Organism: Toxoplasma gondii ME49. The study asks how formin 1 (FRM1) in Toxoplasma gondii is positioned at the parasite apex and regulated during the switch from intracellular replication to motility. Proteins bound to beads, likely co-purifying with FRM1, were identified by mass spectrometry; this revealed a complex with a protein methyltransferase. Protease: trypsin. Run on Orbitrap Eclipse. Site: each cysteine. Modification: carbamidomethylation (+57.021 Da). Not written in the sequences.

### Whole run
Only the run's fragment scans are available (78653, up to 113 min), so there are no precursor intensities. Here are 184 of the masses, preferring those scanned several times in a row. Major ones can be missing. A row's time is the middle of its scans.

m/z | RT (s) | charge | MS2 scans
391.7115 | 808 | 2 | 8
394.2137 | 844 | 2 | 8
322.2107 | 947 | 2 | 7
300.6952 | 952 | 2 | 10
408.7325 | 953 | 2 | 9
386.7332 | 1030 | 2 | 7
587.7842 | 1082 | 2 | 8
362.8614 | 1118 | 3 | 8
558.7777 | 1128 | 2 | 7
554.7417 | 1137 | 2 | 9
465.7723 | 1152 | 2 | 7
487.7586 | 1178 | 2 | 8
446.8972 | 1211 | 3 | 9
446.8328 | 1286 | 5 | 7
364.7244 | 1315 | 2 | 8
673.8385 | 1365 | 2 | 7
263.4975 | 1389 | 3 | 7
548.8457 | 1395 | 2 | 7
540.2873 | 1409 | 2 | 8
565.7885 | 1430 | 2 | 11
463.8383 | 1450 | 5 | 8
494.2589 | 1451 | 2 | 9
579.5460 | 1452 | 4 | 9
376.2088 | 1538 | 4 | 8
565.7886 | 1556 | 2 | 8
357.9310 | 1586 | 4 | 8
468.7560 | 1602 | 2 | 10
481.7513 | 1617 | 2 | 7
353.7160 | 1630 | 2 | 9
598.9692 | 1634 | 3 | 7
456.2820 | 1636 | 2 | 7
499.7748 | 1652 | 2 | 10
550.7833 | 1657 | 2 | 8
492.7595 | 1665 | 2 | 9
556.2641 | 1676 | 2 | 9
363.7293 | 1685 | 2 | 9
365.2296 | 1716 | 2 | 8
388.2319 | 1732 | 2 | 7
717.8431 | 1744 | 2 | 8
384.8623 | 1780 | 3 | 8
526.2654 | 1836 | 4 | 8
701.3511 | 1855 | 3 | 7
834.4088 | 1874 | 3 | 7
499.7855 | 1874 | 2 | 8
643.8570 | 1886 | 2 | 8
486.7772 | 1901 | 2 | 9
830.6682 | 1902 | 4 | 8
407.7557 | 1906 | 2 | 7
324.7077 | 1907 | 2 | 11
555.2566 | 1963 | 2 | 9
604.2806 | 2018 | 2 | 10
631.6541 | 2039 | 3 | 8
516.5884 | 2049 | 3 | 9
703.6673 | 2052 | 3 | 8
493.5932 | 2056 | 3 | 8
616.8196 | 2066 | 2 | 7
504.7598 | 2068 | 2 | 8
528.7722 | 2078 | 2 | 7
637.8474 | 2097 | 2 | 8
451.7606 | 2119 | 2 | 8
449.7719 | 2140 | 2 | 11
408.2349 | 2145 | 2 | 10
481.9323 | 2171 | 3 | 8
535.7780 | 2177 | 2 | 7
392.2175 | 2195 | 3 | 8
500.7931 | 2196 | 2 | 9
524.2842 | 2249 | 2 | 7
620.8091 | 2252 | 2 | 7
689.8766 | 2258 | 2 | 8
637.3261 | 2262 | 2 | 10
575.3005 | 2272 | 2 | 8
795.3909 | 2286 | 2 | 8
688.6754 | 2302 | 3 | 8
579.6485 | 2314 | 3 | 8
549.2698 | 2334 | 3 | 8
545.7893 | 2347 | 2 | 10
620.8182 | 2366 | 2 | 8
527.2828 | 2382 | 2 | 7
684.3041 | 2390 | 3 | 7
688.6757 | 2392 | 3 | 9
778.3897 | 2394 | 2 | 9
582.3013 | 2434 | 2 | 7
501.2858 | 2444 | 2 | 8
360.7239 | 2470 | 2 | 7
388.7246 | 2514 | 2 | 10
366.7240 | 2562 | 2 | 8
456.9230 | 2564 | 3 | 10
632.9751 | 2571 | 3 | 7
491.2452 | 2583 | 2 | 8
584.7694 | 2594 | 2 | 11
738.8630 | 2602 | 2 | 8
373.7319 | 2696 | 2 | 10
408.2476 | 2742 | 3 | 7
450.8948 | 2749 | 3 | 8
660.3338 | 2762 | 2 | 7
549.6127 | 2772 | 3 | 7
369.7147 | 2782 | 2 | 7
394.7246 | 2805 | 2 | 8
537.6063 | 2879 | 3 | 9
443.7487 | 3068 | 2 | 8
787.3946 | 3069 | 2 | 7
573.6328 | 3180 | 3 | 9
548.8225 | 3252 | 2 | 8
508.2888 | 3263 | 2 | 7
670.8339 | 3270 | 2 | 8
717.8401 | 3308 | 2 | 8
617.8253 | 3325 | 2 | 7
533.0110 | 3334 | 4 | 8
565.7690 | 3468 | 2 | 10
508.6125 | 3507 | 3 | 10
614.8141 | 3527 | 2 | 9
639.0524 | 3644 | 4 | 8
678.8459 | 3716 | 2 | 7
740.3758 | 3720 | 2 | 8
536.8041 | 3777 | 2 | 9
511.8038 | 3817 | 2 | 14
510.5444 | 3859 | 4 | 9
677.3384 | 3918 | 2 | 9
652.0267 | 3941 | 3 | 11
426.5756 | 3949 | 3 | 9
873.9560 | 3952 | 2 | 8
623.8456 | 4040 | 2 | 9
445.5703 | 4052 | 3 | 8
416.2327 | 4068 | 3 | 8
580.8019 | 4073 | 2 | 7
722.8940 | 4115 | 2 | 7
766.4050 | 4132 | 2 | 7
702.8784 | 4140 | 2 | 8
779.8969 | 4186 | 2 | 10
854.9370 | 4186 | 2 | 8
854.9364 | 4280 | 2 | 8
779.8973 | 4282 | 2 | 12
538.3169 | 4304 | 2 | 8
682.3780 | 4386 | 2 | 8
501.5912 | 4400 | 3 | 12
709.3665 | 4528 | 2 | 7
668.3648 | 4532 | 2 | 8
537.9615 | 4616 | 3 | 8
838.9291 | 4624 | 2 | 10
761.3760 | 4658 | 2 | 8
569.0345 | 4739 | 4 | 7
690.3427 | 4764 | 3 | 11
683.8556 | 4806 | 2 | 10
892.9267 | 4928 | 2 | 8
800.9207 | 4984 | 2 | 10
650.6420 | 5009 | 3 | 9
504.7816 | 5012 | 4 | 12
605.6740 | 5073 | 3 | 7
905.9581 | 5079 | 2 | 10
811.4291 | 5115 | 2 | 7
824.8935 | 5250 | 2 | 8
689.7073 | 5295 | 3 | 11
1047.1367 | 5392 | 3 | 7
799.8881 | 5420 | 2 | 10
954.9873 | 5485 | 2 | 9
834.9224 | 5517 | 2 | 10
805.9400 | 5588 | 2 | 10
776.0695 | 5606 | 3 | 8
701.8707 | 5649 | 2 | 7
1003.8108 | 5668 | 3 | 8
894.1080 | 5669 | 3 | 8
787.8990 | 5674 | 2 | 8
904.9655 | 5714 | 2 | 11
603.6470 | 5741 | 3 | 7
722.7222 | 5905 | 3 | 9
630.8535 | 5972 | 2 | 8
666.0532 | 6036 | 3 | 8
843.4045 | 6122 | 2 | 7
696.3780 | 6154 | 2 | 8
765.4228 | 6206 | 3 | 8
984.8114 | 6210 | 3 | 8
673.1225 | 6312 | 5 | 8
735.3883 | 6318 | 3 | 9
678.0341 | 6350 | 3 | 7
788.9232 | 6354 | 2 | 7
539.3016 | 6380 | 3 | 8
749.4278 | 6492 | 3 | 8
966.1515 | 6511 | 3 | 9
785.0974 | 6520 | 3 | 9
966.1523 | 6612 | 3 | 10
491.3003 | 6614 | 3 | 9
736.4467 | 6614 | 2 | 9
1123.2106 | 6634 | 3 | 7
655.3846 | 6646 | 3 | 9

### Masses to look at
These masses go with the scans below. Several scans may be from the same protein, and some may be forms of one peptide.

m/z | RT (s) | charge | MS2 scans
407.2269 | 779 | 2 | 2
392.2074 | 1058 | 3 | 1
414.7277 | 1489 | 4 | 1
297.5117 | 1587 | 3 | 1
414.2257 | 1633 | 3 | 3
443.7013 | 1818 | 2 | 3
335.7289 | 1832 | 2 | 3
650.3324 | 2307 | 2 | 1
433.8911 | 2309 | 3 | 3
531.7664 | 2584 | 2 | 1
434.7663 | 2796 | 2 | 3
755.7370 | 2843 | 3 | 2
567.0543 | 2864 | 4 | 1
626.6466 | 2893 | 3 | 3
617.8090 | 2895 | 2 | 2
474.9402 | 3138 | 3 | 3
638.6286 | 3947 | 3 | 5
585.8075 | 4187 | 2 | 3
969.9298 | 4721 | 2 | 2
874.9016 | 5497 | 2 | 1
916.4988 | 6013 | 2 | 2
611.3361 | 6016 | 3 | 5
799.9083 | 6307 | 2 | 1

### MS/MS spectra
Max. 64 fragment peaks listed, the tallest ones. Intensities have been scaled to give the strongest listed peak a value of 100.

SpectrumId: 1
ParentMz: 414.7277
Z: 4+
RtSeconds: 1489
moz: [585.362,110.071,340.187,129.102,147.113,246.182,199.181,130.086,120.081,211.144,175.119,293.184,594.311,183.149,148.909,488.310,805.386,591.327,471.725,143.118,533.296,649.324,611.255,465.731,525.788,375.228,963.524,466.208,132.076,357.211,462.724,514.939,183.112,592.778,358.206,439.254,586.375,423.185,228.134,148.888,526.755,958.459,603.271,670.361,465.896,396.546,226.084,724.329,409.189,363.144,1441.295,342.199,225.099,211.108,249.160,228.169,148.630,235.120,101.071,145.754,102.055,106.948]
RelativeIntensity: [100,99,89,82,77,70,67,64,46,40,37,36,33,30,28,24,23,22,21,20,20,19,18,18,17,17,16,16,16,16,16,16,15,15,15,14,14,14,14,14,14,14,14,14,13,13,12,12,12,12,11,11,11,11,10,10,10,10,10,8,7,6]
Identified fragments: 147.113: y1 | 246.182: y2 | 375.228: y3 | 488.310: y4 | 585.362: y5 | 293.184: y5^2 | 963.524: y9 | 525.788: y10^2 | 594.311: y11^2 | 396.546: y11^3 | 514.939: y14^3 | 129.102: y1-H2O | 130.086: y1-NH3 | 228.169: y2-H2O | 357.211: y3-H2O | 199.181: a2 | 183.149: internal PL-CO | 211.144: internal PL | 225.099: internal HS | 228.134: internal LN | 235.120: internal PH | 340.187: internal PLE | 439.254: internal PLEV | 101.071: Q immonium | 102.055: E immonium | 110.071: H immonium
Sequence: LLNQHSSGPHPLEVK
P(correct): 0.98

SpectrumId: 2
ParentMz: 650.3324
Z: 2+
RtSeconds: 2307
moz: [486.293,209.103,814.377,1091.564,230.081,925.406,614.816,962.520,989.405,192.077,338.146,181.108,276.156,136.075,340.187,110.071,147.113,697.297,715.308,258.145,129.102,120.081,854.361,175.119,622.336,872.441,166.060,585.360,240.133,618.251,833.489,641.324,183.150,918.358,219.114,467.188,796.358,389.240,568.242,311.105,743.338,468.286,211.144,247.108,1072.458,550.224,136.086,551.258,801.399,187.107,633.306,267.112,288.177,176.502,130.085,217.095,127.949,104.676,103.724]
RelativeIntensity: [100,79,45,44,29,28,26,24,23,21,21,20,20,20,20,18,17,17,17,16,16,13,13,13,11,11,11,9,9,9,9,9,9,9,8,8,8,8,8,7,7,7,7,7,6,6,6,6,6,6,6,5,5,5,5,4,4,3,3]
Identified fragments: 147.113: y1 | 276.156: y2 | 389.240: y3 | 486.293: y4 | 585.360: y5 | 962.520: y8 | 1091.564: y9 | 614.816: y10^2 | 209.103: b2 | 338.146: b3 | 467.188: b4 | 568.242: b5 | 715.308: b6 | 814.377: b7 | 129.102: y1-H2O | 130.085: y1-NH3 | 258.145: y2-H2O | 468.286: y4-H2O | 550.224: b5-H2O | 697.297: b6-H2O | 796.358: b7-H2O | 181.108: a2 | 641.324: precursor-H2O^2 | 183.150: internal PL-CO | 211.144: internal PL | 340.187: internal PLE | 110.071: H immonium | 120.081: F immonium
Sequence: AHEETFVPLEK
P(correct): 0.99

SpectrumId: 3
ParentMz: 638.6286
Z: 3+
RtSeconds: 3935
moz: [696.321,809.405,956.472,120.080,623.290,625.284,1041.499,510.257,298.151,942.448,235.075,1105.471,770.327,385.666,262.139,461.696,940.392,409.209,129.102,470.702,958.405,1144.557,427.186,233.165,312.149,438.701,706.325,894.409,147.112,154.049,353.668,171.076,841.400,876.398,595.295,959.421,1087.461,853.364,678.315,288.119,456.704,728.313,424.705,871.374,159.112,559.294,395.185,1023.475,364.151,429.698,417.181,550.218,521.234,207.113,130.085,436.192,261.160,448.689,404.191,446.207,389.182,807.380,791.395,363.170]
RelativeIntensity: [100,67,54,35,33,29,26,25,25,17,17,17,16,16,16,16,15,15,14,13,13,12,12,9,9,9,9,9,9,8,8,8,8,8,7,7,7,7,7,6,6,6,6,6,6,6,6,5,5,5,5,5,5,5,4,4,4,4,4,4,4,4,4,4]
Identified fragments: -
Sequence: not identified

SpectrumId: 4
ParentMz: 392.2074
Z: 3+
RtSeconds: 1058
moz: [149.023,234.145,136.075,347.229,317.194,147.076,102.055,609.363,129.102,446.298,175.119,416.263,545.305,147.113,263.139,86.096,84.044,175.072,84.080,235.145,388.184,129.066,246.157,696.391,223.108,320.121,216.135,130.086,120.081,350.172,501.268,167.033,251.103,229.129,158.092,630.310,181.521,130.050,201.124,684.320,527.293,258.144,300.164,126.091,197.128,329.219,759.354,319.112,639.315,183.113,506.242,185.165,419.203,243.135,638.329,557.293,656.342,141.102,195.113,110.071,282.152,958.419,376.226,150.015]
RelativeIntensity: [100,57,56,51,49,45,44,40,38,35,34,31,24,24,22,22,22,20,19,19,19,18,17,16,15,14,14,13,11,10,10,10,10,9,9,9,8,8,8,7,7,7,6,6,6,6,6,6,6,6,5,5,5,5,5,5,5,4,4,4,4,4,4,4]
Identified fragments: 175.119: y1 | 246.157: y2 | 317.194: y3 | 416.263: y4 | 545.305: y5 | 216.135: b2 | 388.184: b4 | 501.268: b5 | 630.310: b6 | 759.354: b7 | 158.092: y1-NH3 | 229.129: y2-NH3 | 300.164: y3-NH3 | 527.293: y5-H2O | 656.342: y6-H2O | 84.044: E-H2O immonium | 84.080: K-NH3 immonium | 86.096: L/I immonium | 102.055: E immonium
Sequence: SKGDLEEVAAR
P(correct): 0.99

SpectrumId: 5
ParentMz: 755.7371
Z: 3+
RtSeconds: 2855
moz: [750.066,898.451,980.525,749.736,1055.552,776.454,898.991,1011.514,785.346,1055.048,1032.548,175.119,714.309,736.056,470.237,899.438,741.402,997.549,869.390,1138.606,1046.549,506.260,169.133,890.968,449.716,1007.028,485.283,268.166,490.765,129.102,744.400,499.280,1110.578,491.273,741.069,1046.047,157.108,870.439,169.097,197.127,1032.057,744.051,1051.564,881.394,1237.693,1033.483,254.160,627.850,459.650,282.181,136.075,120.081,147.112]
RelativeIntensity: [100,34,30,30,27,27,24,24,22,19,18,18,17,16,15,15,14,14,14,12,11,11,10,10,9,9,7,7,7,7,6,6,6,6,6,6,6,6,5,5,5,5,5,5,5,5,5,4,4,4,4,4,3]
Identified fragments: 175.119: y1 | 485.283: y4 | 997.549: y9 | 499.280: y9^2 | 627.850: y12^2 | 776.454: y15^2 | 1055.048: y20^2 | 254.160: b2 | 470.237: b4 | 714.309: b6 | 785.346: b7 | 449.716: b8^2 | 1011.514: b9 | 506.260: b9^2 | 1110.578: b10 | 890.968: b17^2 | 1046.047: b20^2 | 157.108: y1-H2O | 980.525: y9-NH3 | 490.765: y9-NH3^2 | 1051.564: y10-NH3 | 1138.606: y11-NH3 | 1046.549: y20-NH3^2 | 881.394: b8-NH3 | 749.736: precursor-H2O^3 | 750.066: precursor-NH3^3 | 169.097: internal AP | 1055.552: y20^2 isotope
Sequence: RPTDEDAILVSAPATSRPNVR
P(correct): 0.99

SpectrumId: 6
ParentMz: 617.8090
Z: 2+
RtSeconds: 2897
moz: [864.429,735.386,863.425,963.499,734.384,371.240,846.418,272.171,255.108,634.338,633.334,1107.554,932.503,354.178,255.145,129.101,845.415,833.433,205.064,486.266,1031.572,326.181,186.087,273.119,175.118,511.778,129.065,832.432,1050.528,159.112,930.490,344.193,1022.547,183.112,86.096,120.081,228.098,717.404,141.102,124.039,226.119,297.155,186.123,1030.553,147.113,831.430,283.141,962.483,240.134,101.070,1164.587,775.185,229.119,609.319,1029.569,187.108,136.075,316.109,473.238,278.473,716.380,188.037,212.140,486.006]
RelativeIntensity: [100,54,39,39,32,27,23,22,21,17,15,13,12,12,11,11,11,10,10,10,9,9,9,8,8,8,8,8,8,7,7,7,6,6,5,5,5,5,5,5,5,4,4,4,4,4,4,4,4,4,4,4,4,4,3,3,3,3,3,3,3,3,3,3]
Identified fragments: 175.118: y1 | 272.171: y2 | 371.240: y3 | 486.266: y4 | 633.334: y5 | 734.384: y6 | 863.425: y7 | 962.483: y8 | 129.065: b2 | 186.087: b3 | 273.119: b4 | 255.145: y2-NH3 | 845.415: y7-H2O | 473.238: y8-NH3^2 | 255.108: b4-H2O | 354.178: b5-H2O | 101.070: a2 | 120.081: F immonium
Sequence: AGGSVETFDVPR
P(correct): 0.99

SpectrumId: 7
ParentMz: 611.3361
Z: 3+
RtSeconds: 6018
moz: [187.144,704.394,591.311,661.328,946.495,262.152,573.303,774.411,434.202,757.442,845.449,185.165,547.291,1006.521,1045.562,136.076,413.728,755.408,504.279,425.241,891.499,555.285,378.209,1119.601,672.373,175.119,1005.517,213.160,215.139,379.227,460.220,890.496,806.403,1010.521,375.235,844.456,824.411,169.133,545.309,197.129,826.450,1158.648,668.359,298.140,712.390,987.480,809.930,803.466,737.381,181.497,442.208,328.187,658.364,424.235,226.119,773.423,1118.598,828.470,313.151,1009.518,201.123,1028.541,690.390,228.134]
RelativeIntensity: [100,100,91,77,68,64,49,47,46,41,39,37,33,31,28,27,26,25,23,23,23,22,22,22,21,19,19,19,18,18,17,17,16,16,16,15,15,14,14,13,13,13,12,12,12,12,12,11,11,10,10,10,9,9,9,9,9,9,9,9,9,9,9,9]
Identified fragments: 175.119: y1 | 262.152: y2 | 434.202: y4 | 661.328: y6 | 774.411: y7 | 845.449: y8 | 946.495: y9 | 1045.562: y10 | 1158.648: y11 | 215.139: b2 | 1028.541: y10-NH3 | 197.129: b2-H2O | 187.144: a2 | 226.119: internal PAG | 313.151: internal PAGS | 460.220: internal PAGSF | 573.303: internal PAGSFL
Sequence: TIPAGSFLVTAINIGDSR
P(correct): 0.99

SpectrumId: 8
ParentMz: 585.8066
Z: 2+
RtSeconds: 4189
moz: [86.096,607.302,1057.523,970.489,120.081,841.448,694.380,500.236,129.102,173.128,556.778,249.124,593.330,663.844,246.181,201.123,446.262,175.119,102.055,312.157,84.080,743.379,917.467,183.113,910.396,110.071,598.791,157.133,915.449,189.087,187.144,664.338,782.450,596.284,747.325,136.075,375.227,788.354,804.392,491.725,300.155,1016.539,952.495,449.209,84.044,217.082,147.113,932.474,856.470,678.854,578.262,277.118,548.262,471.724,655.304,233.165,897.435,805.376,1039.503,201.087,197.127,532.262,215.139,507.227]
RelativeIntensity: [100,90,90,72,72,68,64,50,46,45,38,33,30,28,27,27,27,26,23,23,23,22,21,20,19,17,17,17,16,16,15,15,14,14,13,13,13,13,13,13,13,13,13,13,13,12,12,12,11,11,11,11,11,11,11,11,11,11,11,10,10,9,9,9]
Identified fragments: 147.113: y1 | 246.181: y2 | 375.227: y3 | 446.262: y4 | 593.330: y5 | 694.380: y6 | 841.448: y7 | 970.489: y8 | 1057.523: y9 | 201.123: b2 | 129.102: y1-H2O | 1039.503: y9-H2O | 183.113: b2-H2O | 312.157: b3-H2O | 173.128: a2 | 189.087: internal SE-CO | 201.087: internal AE | 217.082: internal SE | 249.124: internal FT | 277.118: internal EF | 300.155: internal AEV | 84.044: E-H2O immonium | 84.080: K-NH3 immonium | 86.096: L/I immonium | 102.055: E immonium | 120.081: F immonium
Sequence: LSEFTFAEVK
P(correct): 0.99

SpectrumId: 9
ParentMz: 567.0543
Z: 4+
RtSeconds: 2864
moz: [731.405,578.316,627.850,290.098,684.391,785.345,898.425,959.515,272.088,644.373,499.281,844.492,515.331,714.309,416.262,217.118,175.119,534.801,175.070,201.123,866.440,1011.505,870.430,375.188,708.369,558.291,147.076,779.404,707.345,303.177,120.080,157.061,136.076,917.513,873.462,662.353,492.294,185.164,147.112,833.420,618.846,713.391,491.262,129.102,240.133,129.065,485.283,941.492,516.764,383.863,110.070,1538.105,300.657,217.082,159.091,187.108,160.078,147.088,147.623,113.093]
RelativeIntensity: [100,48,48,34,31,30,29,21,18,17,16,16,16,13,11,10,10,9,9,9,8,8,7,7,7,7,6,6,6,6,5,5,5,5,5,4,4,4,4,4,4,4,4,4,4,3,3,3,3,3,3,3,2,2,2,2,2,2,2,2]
The same neutral mass as scan 5, in a different charge state and at about the same time. The peaks in common include that scan's b6, b7, b9, y1, y4, y9^2 and y12^2.
Identified fragments: 175.119: y1 | 485.283: y4 | 499.281: y9^2 | 534.801: y10^2 | 578.316: y11^2 | 627.850: y12^2 | 684.391: y13^2 | 714.309: b6 | 785.345: b7 | 898.425: b8 | 1011.505: b9 | 618.846: y12-H2O^2 | 870.430: a8 | 240.133: internal APA
Sequence: RPTDEDAILVSAPATSRPNVR
P(correct): 0.90
Looks chimeric with: SSDISEVLQR, charge 2, m/z 567.29; its peaks: 175.070: b2 | 290.098: b3 | 303.177: y2 | 416.262: y3 | 515.331: y4 | 644.373: y5 | 731.405: y6 | 844.492: y7 | 959.515: y8

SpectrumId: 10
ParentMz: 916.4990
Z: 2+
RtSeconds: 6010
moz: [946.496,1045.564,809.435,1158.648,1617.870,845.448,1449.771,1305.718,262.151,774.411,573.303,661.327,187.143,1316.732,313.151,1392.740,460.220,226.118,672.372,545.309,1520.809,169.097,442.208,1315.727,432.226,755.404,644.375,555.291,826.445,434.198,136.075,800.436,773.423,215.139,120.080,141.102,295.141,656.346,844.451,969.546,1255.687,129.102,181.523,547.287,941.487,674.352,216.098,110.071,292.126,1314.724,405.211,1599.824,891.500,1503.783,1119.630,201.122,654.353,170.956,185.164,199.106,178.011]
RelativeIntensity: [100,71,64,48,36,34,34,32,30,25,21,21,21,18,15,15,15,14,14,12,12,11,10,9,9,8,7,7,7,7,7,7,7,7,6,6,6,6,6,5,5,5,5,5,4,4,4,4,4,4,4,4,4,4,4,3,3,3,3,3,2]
Same neutral mass as scan 7, in a different charge state and at about the same time. The peaks in common include scan 7's y2, y4, y6, y7, y8, y9, y10 and y11.
Identified fragments: 262.151: y2 | 434.198: y4 | 547.287: y5 | 661.327: y6 | 774.411: y7 | 845.448: y8 | 946.496: y9 | 1045.564: y10 | 1158.648: y11 | 1305.718: y12 | 1392.740: y13 | 1449.771: y14 | 1520.809: y15 | 1617.870: y16 | 809.435: y16^2 | 215.139: b2 | 674.352: b7 | 1503.783: y15-NH3 | 800.436: y16-H2O^2 | 656.346: b7-H2O | 969.546: b10-H2O | 187.143: a2 | 141.102: internal PA-CO | 169.097: internal PA | 201.122: internal VT | 216.098: internal AGS | 226.118: internal PAG | 313.151: internal PAGS | 405.211: internal GSFL | 460.220: internal PAGSF | 573.303: internal PAGSFL | 120.080: F immonium
Sequence: TIPAGSFLVTAINIGDSR
P(correct): 0.99

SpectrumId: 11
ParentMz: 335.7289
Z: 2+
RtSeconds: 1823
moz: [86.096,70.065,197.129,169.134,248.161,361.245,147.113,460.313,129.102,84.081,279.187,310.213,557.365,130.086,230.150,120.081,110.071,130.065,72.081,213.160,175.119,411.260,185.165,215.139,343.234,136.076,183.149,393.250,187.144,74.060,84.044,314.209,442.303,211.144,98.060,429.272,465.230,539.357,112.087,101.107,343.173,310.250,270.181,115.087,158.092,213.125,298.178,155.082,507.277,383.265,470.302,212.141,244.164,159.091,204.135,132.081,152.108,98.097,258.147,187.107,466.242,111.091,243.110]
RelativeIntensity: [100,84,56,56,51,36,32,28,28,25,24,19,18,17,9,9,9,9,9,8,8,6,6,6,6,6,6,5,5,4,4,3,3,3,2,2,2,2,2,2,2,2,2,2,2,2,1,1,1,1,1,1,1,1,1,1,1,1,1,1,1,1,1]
Identified fragments: -
Sequence: unidentified

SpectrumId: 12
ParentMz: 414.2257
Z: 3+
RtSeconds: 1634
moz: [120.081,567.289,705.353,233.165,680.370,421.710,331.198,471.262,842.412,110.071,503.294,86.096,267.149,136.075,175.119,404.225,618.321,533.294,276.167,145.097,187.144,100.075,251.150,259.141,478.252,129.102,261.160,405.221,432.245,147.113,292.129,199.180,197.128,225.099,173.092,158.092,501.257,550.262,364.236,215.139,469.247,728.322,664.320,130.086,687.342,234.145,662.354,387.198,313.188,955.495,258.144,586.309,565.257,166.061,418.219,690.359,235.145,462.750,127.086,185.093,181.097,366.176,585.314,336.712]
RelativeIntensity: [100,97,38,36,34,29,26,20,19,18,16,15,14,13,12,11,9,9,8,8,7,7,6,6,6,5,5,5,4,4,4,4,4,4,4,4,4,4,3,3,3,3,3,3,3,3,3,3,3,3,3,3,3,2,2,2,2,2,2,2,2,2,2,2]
Identified fragments: 175.119: y1 | 276.167: y2 | 503.294: y5 | 618.321: y6 | 705.353: y7 | 842.412: y8 | 421.710: y8^2 | 955.495: y9 | 478.252: y9^2 | 585.314: y11^2 | 173.092: b2 | 158.092: y1-NH3 | 259.141: y2-NH3 | 687.342: y7-H2O | 469.247: y9-H2O^2 | 145.097: a2 | 364.236: internal LIH | 86.096: L/I immonium | 110.071: H immonium
Sequence: ATLIHSDGGLTR
P(correct): 0.99

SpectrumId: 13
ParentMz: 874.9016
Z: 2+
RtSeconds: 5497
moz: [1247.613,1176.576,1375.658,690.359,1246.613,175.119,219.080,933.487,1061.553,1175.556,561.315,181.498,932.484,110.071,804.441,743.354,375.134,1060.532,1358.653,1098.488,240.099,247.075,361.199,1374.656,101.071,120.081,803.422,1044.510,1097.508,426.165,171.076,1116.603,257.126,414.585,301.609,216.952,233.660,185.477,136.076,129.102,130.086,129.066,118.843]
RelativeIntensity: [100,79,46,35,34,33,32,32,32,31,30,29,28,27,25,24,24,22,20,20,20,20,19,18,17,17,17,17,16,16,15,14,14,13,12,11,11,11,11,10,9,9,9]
Identified fragments: 175.119: y1 | 361.199: y2 | 561.315: y4 | 690.359: y5 | 932.484: y7 | 1246.613: y10 | 1374.656: y11 | 247.075: b2 | 375.134: b3 | 743.354: y12-NH3^2 | 219.080: a2 | 101.071: Q immonium | 933.487: y7 isotope
Sequence: DMQQADQELESIWR
P(correct): 0.99

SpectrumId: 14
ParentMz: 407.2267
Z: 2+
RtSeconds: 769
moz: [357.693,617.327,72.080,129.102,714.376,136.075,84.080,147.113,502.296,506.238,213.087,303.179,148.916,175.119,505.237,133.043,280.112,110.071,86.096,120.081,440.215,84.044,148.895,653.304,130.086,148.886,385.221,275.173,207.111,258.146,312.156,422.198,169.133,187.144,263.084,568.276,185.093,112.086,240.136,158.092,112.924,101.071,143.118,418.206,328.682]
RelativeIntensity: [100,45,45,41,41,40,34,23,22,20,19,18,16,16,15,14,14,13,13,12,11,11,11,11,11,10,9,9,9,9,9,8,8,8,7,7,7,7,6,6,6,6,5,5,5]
Identified fragments: 147.113: y1 | 275.173: y2 | 502.296: y4 | 617.327: y5 | 714.376: y6 | 357.693: y6^2 | 312.156: b3 | 129.102: y1-H2O | 130.086: y1-NH3 | 258.146: y2-NH3 | 385.221: y3-H2O | 169.133: a2 | 185.093: internal PD-CO | 213.087: internal PD | 440.215: internal PDVQ | 568.276: internal PDVQQ | 72.080: V immonium | 84.044: Q-NH3 immonium | 84.080: K-NH3 immonium | 101.071: Q immonium
Sequence: VPDVQQK
P(correct): 0.99

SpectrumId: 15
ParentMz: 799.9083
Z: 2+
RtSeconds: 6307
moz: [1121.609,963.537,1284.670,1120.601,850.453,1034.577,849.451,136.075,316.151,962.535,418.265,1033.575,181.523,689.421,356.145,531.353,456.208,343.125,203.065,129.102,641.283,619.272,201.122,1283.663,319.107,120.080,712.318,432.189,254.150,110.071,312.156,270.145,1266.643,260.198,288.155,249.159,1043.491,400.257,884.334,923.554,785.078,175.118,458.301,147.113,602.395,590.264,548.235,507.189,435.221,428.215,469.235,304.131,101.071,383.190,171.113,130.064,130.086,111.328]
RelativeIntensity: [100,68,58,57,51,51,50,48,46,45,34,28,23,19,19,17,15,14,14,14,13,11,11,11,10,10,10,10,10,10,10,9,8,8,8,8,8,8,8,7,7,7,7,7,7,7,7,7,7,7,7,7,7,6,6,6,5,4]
Identified fragments: 147.113: y1 | 260.198: y2 | 418.265: y4 | 531.353: y5 | 602.395: y6 | 689.421: y7 | 849.451: y8 | 962.535: y9 | 1033.575: y10 | 1120.601: y11 | 1283.663: y12 | 203.065: b2 | 316.151: b3 | 129.102: y1-H2O | 130.086: y1-NH3 | 400.257: y4-H2O | 1266.643: y12-NH3 | 548.235: b5-H2O | 619.272: b6-H2O | 288.155: a3 | 171.113: internal IG | 319.107: internal CSA | 432.189: internal SAIC | 136.075: Y immonium | 850.453: y8 isotope
Sequence: SDIYSAICSAIGTLK
P(correct): 0.99

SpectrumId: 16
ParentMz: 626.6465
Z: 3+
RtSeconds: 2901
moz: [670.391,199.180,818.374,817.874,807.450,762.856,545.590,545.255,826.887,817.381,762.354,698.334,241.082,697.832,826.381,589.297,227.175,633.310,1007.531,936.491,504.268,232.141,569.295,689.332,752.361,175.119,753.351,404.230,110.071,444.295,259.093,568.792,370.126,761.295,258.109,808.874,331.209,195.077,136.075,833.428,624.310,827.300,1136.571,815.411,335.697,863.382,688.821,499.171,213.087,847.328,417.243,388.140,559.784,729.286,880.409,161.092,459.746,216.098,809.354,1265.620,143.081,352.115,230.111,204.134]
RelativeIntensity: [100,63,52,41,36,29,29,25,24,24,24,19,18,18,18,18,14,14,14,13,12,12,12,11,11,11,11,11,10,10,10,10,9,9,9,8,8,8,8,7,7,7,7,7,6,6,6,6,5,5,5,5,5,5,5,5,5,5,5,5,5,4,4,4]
Identified fragments: 175.119: y1 | 232.141: y2 | 331.209: y3 | 444.295: y4 | 670.391: y6 | 335.697: y6^2 | 807.450: y7 | 404.230: y7^2 | 936.491: y8 | 1007.531: y9 | 504.268: y9^2 | 1136.571: y10 | 568.792: y10^2 | 1265.620: y11 | 633.310: y11^2 | 697.832: y12^2 | 762.354: y13^2 | 826.381: y14^2 | 227.175: b2 | 459.746: y8-H2O^2 | 559.784: y10-H2O^2 | 624.310: y11-H2O^2 | 688.821: y12-H2O^2 | 753.351: y13-H2O^2 | 817.381: y14-H2O^2 | 817.874: y14-NH3^2 | 199.180: a2 | 241.082: internal EE-H2O | 258.109: internal QE | 259.093: internal EE | 110.071: H immonium | 569.295: y10^2 isotope | 698.334: y12^2 isotope | 762.856: y13^2 isotope | 818.374: y14-NH3^2 isotope | 826.887: y14^2 isotope
Sequence: LIQEEEEAEHPELVGR
P(correct): 0.99

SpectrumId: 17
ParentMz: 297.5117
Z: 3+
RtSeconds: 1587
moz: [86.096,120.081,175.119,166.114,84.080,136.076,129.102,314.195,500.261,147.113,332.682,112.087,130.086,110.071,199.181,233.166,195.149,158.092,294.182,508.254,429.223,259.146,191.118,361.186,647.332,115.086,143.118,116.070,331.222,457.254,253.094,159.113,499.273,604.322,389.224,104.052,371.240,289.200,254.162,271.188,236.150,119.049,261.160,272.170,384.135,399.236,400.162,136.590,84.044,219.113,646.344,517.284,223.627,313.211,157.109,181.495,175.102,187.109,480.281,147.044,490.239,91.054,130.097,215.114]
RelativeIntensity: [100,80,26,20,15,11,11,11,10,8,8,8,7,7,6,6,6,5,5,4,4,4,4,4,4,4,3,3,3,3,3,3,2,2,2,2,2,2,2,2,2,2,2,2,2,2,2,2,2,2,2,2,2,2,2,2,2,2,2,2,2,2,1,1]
Identified fragments: 175.119: y1 | 331.222: y2 | 166.114: y2^2 | 223.627: y3^2 | 517.284: y4 | 259.146: y4^2 | 332.682: y5^2 | 389.224: y6^2 | 157.109: y1-H2O | 158.092: y1-NH3 | 313.211: y2-H2O | 314.195: y2-NH3 | 429.223: y3-NH3 | 215.114: y3-NH3^2 | 499.273: y4-H2O | 500.261: y4-NH3 | 646.344: y5-H2O | 647.332: y5-NH3 | 199.181: a2 | 191.118: internal FA-CO | 219.113: internal FA | 233.166: internal LF-CO | 261.160: internal LF | 490.239: internal FADR | 86.096: L/I immonium | 112.087: R-NH3 immonium | 120.081: F immonium
Sequence: LLFADRR
P(correct): 0.99

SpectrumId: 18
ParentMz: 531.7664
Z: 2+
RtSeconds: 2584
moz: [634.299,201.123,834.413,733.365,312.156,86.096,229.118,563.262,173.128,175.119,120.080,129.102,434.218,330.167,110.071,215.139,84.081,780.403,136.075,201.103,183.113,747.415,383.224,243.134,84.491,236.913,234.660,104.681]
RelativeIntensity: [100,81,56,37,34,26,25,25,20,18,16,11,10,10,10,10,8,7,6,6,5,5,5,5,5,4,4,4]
Identified fragments: 175.119: y1 | 434.218: y3 | 563.262: y4 | 634.299: y5 | 733.365: y6 | 834.413: y7 | 229.118: b2 | 330.167: b3 | 312.156: b3-H2O | 201.123: a2 | 215.139: internal LT | 86.096: L/I immonium
Sequence: DLTVAEMQR
P(correct): 0.99

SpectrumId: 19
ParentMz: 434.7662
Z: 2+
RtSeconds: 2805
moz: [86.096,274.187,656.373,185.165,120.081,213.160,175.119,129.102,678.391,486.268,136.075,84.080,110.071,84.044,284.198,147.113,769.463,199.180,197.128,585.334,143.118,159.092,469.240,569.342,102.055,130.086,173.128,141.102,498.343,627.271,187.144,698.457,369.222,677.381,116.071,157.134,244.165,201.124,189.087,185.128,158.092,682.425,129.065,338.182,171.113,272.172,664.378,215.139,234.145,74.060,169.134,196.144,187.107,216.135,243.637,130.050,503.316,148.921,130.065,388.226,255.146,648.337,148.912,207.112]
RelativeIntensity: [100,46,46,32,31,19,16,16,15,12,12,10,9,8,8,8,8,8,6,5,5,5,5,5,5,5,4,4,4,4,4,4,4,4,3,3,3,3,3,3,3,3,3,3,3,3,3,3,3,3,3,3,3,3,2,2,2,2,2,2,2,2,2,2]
Identified fragments: 175.119: y1 | 274.187: y2 | 486.268: y4 | 243.637: y4^2 | 585.334: y5 | 656.373: y6 | 769.463: y7 | 213.160: b2 | 284.198: b3 | 158.092: y1-NH3 | 469.240: y4-NH3 | 185.165: a2 | 143.118: internal AV-CO | 157.134: internal IA-CO | 169.134: internal VP-CO | 171.113: internal AV | 185.128: internal IA | 197.128: internal VP | 86.096: L/I immonium
Sequence: VIAVPDVR
P(correct): 0.99

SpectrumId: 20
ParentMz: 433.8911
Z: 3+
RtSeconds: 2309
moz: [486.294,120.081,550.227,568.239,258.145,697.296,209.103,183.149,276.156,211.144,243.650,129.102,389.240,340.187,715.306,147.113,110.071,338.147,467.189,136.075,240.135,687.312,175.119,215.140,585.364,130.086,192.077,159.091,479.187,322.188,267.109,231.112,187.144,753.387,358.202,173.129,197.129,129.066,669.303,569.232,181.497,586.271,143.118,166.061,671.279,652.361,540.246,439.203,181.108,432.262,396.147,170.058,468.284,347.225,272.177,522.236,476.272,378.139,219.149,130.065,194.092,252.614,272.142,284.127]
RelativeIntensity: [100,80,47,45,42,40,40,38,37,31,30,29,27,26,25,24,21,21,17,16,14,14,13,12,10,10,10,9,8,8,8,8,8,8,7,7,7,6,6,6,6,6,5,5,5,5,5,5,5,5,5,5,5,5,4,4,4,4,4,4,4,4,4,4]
Same neutral mass as scan 2, in a different charge state and at about the same time. Recurring here: that scan's b4, b5, b6, y1, y2, y3, y4 and y5.
Identified fragments: 147.113: y1 | 276.156: y2 | 389.240: y3 | 486.294: y4 | 243.650: y4^2 | 585.364: y5 | 209.103: b2 | 338.147: b3 | 467.189: b4 | 568.239: b5 | 715.306: b6 | 129.102: y1-H2O | 130.086: y1-NH3 | 258.145: y2-H2O | 468.284: y4-H2O | 358.202: y6-NH3^2 | 550.227: b5-H2O | 697.296: b6-H2O | 181.108: a2 | 540.246: a5 | 687.312: a6 | 183.149: internal PL-CO | 197.129: internal VP | 211.144: internal PL | 267.109: internal HE | 340.187: internal PLE | 110.071: H immonium | 120.081: F immonium
Sequence: AHEETFVPLEK
P(correct): 0.99

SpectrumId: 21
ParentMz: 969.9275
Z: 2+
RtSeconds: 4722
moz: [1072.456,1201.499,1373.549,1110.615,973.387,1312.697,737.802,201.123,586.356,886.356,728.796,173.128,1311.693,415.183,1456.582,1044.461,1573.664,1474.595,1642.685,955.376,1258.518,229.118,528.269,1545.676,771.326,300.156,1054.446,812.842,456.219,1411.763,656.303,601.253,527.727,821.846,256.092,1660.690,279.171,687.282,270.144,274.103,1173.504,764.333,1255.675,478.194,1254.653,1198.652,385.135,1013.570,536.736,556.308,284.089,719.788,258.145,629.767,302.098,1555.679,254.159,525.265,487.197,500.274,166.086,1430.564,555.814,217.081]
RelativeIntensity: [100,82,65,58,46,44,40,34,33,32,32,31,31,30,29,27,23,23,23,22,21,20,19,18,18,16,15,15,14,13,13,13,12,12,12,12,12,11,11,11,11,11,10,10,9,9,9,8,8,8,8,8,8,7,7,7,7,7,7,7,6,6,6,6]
Identified fragments: 166.086: y1 | 279.171: y2 | 254.159: b2 | 456.219: b4 | 656.303: b6 | 771.326: b7 | 886.356: b8 | 973.387: b9 | 487.197: b9^2 | 1072.456: b10 | 536.736: b10^2 | 1201.499: b11 | 601.253: b11^2 | 1258.518: b12 | 629.767: b12^2 | 1373.549: b13 | 687.282: b13^2 | 1474.595: b14 | 737.802: b14^2 | 1573.664: b15 | 1660.690: b16 | 955.376: b9-H2O | 478.194: b9-H2O^2 | 1054.446: b10-H2O | 527.727: b10-H2O^2 | 1456.582: b14-H2O | 728.796: b14-H2O^2 | 1642.685: b16-H2O | 821.846: b16-H2O^2 | 1044.461: a10 | 1173.504: a11 | 1545.676: a15 | 173.128: internal TV-CO | 201.123: internal TV | 217.081: internal DT | 256.092: internal SDA-H2O | 274.103: internal SDA | 284.089: internal EGD-H2O | 302.098: internal EGD
Sequence: RPSDAEDDSVEGDTVSLF
P(correct): 0.90
Looks chimeric with: DLADLVGGSPPQTTPTIQK, charge 2, m/z 969.51; its peaks: 229.118: b2 | 300.156: b3 | 415.183: b4 | 528.269: b5 | 586.356: y5 | 1013.570: y9 | 1110.615: y10 | 1311.693: y13

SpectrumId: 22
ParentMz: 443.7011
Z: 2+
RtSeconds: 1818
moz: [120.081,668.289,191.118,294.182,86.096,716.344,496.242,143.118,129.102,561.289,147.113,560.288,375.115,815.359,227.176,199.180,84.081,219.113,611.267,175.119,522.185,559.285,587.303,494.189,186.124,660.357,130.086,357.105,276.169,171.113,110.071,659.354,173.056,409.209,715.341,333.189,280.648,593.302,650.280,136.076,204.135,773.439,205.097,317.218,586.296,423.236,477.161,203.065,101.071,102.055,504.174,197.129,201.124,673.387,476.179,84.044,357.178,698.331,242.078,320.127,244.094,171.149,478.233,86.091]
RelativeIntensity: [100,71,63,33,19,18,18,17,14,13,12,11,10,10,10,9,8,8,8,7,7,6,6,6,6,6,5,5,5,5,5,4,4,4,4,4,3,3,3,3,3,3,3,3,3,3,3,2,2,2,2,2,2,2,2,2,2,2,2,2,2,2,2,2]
Identified fragments: 147.113: y1 | 294.182: y2 | 409.209: y3 | 496.242: y4 | 611.267: y5 | 668.289: y6 | 815.359: y7 | 219.113: b2 | 129.102: y1-H2O | 130.086: y1-NH3 | 276.169: y2-H2O | 478.233: y4-H2O | 650.280: y6-H2O | 191.118: a2 | 173.056: internal GD | 203.065: internal DS | 205.097: internal FG | 320.127: internal FGD | 375.115: internal GDSD | 84.081: K-NH3 immonium | 120.081: F immonium
Sequence: AFGDSDFK
P(correct): 0.99

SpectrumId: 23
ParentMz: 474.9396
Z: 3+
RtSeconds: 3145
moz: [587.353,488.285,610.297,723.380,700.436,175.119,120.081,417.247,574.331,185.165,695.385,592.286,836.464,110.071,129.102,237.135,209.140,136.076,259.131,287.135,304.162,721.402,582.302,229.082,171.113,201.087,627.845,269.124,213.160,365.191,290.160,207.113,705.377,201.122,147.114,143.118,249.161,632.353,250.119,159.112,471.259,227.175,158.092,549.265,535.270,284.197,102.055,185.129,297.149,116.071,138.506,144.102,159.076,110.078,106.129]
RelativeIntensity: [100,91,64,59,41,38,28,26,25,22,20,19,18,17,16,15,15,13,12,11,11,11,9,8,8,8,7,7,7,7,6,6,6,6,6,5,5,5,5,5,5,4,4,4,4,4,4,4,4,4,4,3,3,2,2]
Identified fragments: 175.119: y1 | 304.162: y2 | 417.247: y3 | 488.285: y4 | 587.353: y5 | 700.436: y6 | 237.135: b2 | 365.191: b4 | 610.297: b7 | 723.380: b8 | 836.464: b9 | 158.092: y1-NH3 | 287.135: y2-NH3 | 471.259: y4-NH3 | 290.160: b3-H2O | 592.286: b7-H2O | 209.140: a2 | 582.302: a7 | 695.385: a8 | 143.118: internal VA-CO | 159.076: internal TG | 171.113: internal VA | 185.129: internal AI | 185.165: internal IV-CO | 213.160: internal IV | 227.175: internal II | 284.197: internal GII | 102.055: E immonium | 110.071: H immonium
Sequence: HVAGSTGIIVAIER
P(correct): 0.99

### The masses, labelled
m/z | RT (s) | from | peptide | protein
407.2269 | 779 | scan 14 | VPDVQQK | protein-serine/threonine phosphatase (A0A125YZH2)
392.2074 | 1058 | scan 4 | SKGDLEEVAAR | protein-serine/threonine phosphatase (A0A125YZH2)
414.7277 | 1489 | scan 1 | LLNQHSSGPHPLEVK | Citrate synthase (A0A125YJE0)
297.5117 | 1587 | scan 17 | LLFADRR | protein-serine/threonine phosphatase (A0A125YZH2)
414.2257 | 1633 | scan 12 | ATLIHSDGGLTR | protein-serine/threonine phosphatase (A0A125YZH2)
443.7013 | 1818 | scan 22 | AFGDSDFK | protein-serine/threonine phosphatase (A0A125YZH2)
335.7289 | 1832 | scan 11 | not assigned | -
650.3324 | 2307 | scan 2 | AHEETFVPLEK | protein-serine/threonine phosphatase (A0A125YZH2)
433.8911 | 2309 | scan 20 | AHEETFVPLEK | protein-serine/threonine phosphatase (A0A125YZH2)
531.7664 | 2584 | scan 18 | DLTVAEMQR | protein-serine/threonine phosphatase (A0A125YZH2)
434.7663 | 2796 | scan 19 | VIAVPDVR | protein-serine/threonine phosphatase (A0A125YZH2)
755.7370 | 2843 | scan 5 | RPTDEDAILVSAPATSRPNVR | protein-serine/threonine phosphatase (A0A125YZH2)
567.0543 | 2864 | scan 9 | RPTDEDAILVSAPATSRPNVR | protein-serine/threonine phosphatase (A0A125YZH2)
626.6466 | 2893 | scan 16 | LIQEEEEAEHPELVGR | protein-serine/threonine phosphatase (A0A125YZH2)
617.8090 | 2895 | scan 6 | AGGSVETFDVPR | protein-serine/threonine phosphatase (A0A125YZH2)
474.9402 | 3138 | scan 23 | HVAGSTGIIVAIER | protein-serine/threonine phosphatase (A0A125YZH2)
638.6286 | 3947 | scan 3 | not assigned | -
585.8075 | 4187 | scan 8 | LSEFTFAEVK | protein-serine/threonine phosphatase (A0A125YZH2)
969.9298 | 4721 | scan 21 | RPSDAEDDSVEGDTVSLF | protein-serine/threonine phosphatase (A0A125YZH2)
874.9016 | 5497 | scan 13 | DMQQADQELESIWR | Citrate synthase (A0A125YJE0)
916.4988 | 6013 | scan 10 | TIPAGSFLVTAINIGDSR | protein-serine/threonine phosphatase (A0A125YZH2)
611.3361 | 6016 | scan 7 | TIPAGSFLVTAINIGDSR | protein-serine/threonine phosphatase (A0A125YZH2)
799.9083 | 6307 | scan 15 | SDIYSAICSAIGTLK | Citrate synthase (A0A125YJE0)

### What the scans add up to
- Scans 1, 13 and 15: 3 peptides of Citrate synthase (TGME49_263130, A0A125YJE0). These scans cover residues 390-404, 433-447 and 467-480 of its 620 residues.
- Scans 2, 4, 5, 6, 7, 8, 9, 10, 12, 14, 16, 17, 18, 19, 20, 21, 22 and 23: 15 peptides of protein-serine/threonine phosphatase (TGME49_270320, A0A125YZH2). These scans cover residues 157-163, 186-206, 234-243, 261-274, 292-318, 322-358, 377-388, 398-405, 417-424, 454-473 and 521-538 of its 538 residues.